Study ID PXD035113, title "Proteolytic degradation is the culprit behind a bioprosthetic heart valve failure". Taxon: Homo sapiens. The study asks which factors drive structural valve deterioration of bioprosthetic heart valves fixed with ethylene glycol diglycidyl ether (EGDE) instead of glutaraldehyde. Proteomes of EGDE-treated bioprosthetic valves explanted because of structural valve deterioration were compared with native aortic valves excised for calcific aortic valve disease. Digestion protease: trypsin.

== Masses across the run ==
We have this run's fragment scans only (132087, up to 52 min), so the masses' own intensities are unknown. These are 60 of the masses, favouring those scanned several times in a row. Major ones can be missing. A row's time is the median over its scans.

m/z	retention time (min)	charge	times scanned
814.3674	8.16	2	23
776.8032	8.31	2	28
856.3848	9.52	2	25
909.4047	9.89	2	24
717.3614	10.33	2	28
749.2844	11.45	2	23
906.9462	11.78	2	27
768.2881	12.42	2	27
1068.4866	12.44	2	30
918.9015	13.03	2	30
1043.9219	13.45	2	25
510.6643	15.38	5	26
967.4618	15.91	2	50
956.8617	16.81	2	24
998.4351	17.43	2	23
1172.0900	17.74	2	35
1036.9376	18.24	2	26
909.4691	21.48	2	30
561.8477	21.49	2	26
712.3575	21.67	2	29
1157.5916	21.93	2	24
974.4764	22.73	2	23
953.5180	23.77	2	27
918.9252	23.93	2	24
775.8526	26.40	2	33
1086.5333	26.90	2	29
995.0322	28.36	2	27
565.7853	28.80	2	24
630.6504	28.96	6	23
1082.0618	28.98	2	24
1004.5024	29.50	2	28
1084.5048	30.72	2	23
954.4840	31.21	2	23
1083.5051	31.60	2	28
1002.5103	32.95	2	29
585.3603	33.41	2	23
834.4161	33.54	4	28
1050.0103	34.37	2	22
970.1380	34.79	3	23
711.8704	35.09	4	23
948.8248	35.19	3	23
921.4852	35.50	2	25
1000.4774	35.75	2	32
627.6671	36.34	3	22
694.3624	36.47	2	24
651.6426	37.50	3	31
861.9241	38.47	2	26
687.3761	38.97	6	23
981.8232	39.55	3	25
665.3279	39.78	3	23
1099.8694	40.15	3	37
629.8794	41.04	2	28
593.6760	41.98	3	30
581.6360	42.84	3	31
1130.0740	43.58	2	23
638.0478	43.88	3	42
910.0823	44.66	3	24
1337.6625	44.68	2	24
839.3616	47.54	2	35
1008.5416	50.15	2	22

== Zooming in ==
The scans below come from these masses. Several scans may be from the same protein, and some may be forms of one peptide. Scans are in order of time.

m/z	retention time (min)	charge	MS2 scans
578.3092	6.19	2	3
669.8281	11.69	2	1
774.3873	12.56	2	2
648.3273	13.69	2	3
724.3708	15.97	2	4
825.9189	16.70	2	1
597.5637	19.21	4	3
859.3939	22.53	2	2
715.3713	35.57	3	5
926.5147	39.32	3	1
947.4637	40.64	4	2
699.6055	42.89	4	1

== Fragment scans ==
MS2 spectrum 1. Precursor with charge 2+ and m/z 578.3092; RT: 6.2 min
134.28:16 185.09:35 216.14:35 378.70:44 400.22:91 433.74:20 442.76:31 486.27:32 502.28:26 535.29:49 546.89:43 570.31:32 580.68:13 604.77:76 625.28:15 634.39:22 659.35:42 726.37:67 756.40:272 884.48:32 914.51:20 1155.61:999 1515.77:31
Peak annotations: b2 (185.09), y8(2+) (378.70), b4 (400.22), y9-H2O(2+) (433.74), y10(2+) (486.27), y6-H2O (570.31), y7 (659.35), b8 (726.37), y8 (756.40), y9 (884.48), precursor (1155.61)
Ranked matches:
* SPSKPASAPASR (90%)
From: Microtubule-associated protein 4 (MAP4, P27816)

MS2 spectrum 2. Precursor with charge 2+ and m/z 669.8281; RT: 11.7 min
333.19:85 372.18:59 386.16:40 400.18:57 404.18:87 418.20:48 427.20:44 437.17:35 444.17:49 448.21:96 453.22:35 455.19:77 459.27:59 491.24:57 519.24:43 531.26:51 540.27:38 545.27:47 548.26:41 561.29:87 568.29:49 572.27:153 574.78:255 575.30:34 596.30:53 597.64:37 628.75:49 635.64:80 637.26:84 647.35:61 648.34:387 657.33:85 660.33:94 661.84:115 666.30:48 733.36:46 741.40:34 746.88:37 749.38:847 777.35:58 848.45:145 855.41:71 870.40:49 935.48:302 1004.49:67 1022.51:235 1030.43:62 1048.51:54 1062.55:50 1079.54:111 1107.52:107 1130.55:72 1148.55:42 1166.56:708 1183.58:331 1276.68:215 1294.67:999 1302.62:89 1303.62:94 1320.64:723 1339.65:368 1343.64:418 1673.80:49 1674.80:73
Peak annotations: y3 (333.19), b5-H2O (386.16), b5 (404.18), y4 (448.21), y11-H2O(2+) (531.26), y11(2+) (540.27), y5 (561.29), b7-H2O (572.27), y12-H2O(2+) (574.78), y6 (648.34), y7 (749.38), y8 (848.45), y9 (935.48), y10-H2O (1004.49), y10 (1022.51), y11 (1079.54), y12-H2O (1148.55), y12 (1166.56)
Ranked matches:
* TASGSSVTSLDGTR (99%)
From: Protein NDRG1 (NDRG1, Q92597)

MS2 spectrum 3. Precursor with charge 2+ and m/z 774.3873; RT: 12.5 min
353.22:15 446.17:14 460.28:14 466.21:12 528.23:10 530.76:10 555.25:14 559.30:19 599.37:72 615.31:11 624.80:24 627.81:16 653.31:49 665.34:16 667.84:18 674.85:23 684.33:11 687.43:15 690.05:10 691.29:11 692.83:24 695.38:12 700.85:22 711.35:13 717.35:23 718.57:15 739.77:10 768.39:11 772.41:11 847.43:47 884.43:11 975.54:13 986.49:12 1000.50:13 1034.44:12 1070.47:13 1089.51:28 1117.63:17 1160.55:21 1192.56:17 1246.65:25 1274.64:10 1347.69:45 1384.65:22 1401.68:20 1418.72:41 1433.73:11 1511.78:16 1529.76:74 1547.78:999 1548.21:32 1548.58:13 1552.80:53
Peak annotations: y4 (460.28), y10(2+) (559.30), y11-NH3(2+) (615.31), b12-H2O(2+) (627.81), y12-H2O(2+) (665.34), b7-NH3 (684.33), b13-NH3(2+) (692.83), y13-H2O(2+) (700.85), y7 (847.43), y8 (975.54), b10-H2O (1070.47), y11 (1246.65), y12 (1347.69), b13-NH3 (1384.65), b13 (1401.68), y13 (1418.72), precursor (1547.78)
Ranked matches:
* EATEAAKC(cam)NLLAEK (99%)
From: Alpha-2-HS-glycoprotein (AHSG, P02765)

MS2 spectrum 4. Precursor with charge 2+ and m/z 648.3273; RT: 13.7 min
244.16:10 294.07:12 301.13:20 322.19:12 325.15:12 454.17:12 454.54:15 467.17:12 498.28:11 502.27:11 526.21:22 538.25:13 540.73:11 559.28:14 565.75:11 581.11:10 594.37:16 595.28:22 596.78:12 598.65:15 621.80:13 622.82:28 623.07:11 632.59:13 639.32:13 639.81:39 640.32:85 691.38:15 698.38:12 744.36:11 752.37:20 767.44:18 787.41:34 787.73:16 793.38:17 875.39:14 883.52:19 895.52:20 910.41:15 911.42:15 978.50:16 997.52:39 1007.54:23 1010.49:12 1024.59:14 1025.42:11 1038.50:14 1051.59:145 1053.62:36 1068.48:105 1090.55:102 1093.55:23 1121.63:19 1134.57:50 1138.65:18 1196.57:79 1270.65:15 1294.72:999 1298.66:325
Peak annotations: y2 (322.19), precursor-H2O(2+) (639.32), precursor-NH3(2+) (639.81), b7 (744.36), b8 (875.39), y7 (910.41), y7 isotope (911.42), y9 (1068.48), y10 (1196.57)
Ranked matches:
* VKGTNEDMVFR (90%)
From: EGF-like repeat and discoidin I-like domain-containing protein 3 (EDIL3, O43854)

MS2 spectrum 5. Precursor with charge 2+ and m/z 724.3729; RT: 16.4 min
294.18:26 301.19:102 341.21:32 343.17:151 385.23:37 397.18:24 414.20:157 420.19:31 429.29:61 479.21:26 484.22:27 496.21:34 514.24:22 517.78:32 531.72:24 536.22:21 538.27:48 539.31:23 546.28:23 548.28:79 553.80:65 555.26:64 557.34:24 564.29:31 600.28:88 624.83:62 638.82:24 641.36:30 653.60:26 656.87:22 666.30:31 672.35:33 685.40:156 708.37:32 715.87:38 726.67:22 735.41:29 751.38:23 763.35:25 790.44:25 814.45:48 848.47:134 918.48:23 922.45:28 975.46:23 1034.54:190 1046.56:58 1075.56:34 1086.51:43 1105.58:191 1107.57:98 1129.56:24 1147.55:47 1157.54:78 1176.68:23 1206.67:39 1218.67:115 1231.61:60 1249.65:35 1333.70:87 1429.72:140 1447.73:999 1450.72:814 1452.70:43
Peak annotations: none
Ranked matches: no peptide assigned

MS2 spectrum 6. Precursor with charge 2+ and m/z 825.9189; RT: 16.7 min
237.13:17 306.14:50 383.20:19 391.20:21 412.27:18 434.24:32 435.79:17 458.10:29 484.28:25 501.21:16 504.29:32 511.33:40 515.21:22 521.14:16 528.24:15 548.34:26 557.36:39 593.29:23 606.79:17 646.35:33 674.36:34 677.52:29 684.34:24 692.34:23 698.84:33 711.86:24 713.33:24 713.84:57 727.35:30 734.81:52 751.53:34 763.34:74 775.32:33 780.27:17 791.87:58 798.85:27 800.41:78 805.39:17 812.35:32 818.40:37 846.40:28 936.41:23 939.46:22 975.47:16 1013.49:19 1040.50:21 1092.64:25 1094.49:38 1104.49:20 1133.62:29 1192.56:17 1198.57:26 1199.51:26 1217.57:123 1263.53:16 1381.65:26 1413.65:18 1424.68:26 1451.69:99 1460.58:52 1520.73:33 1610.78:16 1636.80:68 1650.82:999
Peak annotations: b4 (434.24), y7 (846.40), y8 (975.47), b9 (1094.49), y9 (1104.49), y10 (1217.57), y12 (1451.69), precursor (1650.82)
Ranked matches:
* AKAYLEEEC(cam)PATLR (90%)
From: Zinc-alpha-2-glycoprotein (AZGP1, P25311)

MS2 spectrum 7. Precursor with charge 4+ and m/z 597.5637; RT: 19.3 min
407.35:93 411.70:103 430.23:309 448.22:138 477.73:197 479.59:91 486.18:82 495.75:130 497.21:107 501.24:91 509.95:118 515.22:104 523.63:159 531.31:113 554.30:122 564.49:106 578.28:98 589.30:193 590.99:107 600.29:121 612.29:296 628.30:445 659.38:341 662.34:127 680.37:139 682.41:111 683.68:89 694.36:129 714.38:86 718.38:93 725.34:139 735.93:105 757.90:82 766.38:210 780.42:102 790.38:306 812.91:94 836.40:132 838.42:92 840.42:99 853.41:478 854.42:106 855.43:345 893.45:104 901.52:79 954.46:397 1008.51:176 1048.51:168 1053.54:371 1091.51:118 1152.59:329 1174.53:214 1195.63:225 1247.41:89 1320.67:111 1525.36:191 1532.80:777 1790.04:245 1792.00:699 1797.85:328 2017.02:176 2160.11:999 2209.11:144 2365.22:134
Peak annotations: y4 (430.23), y9(2+) (477.73), y6-NH3 (612.29), y14(2+) (718.38), y15-H2O(2+) (757.90), y7 (766.38), y8 (853.41), b7 (855.43), y9 (954.46), y10 (1053.54), y11 (1152.59), y13-H2O (1320.67), y15 (1532.80), y20 (2160.11)
Ranked matches:
* NILDRQDPPSVVVTSHQAPGEK (90%)
From: Zinc-alpha-2-glycoprotein (AZGP1, P25311)

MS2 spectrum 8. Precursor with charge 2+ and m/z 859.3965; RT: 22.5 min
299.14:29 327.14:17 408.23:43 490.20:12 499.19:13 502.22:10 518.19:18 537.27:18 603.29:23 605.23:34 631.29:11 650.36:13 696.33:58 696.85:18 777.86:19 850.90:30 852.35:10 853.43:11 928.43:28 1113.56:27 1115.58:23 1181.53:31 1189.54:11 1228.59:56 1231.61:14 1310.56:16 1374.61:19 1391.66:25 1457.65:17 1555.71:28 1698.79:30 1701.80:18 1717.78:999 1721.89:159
Peak annotations: a2 (299.14), b2 (327.14), y3 (408.23), b3 (490.20), internal-YYDG (499.19), y4 (537.27), b4 (605.23), y11(2+) (696.33), y12(2+) (777.86), y7 (928.43), y9 (1113.56), b9 (1181.53), y10 (1228.59), b10 (1310.56), y11-NH3 (1374.61), y11 (1391.66), b11 (1457.65), precursor (1717.78)
Ranked matches:
* YYYDGKDYIEFNK (90%)
From: Zinc-alpha-2-glycoprotein (AZGP1, P25311)

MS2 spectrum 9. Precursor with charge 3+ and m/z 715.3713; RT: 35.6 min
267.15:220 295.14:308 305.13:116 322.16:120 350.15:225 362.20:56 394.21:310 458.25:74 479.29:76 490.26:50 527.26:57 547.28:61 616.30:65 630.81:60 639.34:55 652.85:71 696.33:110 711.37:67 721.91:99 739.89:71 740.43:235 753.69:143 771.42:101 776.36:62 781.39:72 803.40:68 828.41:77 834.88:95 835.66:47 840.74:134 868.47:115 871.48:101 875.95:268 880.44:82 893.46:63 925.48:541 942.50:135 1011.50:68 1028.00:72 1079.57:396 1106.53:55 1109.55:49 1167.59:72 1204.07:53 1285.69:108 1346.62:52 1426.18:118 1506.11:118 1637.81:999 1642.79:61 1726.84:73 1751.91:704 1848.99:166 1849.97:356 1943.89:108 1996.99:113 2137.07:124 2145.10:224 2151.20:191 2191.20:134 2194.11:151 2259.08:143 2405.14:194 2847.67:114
Peak annotations: a2 (267.15), b2 (295.14), y6-NH3(2+) (362.20), b3 (394.21), y3 (458.25), y6 (740.43), y15(2+) (875.95), y16(2+) (925.48), y8 (942.50), y9 (1079.57), y14 (1637.81), y16 (1849.97)
Ranked matches:
* FFVLC(cam)GDLIHAMPGKPWR (90%)
From: Serine/threonine-protein phosphatase CPPED1 (CPPED1, Q9BRF8)

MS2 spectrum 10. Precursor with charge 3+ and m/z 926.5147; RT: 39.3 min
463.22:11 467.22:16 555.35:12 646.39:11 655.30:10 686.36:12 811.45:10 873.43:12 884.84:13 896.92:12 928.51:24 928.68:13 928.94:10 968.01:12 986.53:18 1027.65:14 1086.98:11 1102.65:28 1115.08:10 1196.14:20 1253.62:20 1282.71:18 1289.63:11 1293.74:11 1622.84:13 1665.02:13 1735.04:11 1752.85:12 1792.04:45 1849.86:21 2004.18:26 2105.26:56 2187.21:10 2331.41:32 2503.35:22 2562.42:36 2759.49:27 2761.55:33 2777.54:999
Peak annotations: b6-H2O (655.30), b14(2+) (686.36), b8 (873.43), b19(2+) (968.01), b9 (986.53), y10 (1027.65), y22(2+) (1102.65), b13-NH3 (1253.62), y12 (1293.74), y17 (1735.04), y18 (1792.04), y20 (2004.18), y21 (2105.26), b25 (2503.35), y25 (2562.42), precursor (2777.54)
Ranked matches:
* SKDDQVTVIGAGVTLHEALAAAELLKK (90%)
From: Transketolase (TKT, P29401)

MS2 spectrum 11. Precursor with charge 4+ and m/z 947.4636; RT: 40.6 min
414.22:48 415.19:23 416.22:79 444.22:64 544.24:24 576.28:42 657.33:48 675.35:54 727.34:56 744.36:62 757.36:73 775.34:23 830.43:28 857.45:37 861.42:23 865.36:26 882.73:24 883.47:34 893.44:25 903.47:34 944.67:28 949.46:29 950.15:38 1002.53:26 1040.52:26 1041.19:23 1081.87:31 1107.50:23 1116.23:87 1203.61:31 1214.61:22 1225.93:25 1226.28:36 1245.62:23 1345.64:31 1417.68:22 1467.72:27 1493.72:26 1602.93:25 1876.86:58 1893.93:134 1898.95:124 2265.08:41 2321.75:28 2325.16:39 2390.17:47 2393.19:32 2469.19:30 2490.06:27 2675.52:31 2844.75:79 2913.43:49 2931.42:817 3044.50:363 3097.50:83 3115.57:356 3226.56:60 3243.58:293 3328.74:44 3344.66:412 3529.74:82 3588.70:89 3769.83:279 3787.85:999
Peak annotations: none
Ranked matches: unknown

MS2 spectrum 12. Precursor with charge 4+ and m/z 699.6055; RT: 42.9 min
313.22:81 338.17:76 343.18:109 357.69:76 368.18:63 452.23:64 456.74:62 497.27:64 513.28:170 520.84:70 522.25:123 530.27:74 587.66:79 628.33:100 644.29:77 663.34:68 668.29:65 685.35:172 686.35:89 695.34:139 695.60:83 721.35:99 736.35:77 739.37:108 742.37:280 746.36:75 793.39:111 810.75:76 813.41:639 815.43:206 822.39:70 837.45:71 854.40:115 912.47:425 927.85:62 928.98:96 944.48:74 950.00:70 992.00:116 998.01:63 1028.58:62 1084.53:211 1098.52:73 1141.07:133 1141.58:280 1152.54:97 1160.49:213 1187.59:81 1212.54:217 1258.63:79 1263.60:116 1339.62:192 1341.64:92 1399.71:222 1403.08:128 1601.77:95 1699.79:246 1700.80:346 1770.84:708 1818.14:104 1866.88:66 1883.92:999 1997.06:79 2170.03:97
Peak annotations: b6(2+) (343.18), b3 (368.18), b9(2+) (456.74), b10(2+) (513.28), b5 (628.33), b6 (685.35), precursor-NH3(4+) (695.34), y11(2+) (736.35), b7 (742.37), b8 (813.41), y6 (854.40), b9 (912.47), y16(2+) (992.00), y19(2+) (1084.53), y20(2+) (1141.07), y20(2+) isotope (1141.58), y9 (1212.54), y13 (1699.79), y13 isotope (1700.80), y14 (1770.84), y15-NH3 (1866.88), y15 (1883.92)
Ranked matches:
* HMVFLGGAVLADIMKDKDNFWMTR (90%)
From: Actin-related protein 2 (ACTR2, P61160)

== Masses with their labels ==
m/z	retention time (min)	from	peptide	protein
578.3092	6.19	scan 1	SPSKPASAPASR	MAP4
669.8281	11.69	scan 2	TASGSSVTSLDGTR	NDRG1
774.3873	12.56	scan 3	EATEAAKC(cam)NLLAEK	AHSG
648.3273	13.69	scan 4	VKGTNEDMVFR	EDIL3
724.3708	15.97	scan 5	not assigned	-
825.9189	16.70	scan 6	AKAYLEEEC(cam)PATLR	AZGP1
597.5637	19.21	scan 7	NILDRQDPPSVVVTSHQAPGEK	AZGP1
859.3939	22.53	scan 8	YYYDGKDYIEFNK	AZGP1
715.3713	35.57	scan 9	FFVLC(cam)GDLIHAMPGKPWR	CPPED1
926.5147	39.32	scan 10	SKDDQVTVIGAGVTLHEALAAAELLKK	TKT
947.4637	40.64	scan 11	not assigned	-
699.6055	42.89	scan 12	HMVFLGGAVLADIMKDKDNFWMTR	ACTR2

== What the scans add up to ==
- Scans 6, 7 and 8: 3 peptides of Zinc-alpha-2-glycoprotein (AZGP1, P25311). These scans cover residues 137-149, 178-191 and 199-220 of its 298 residues.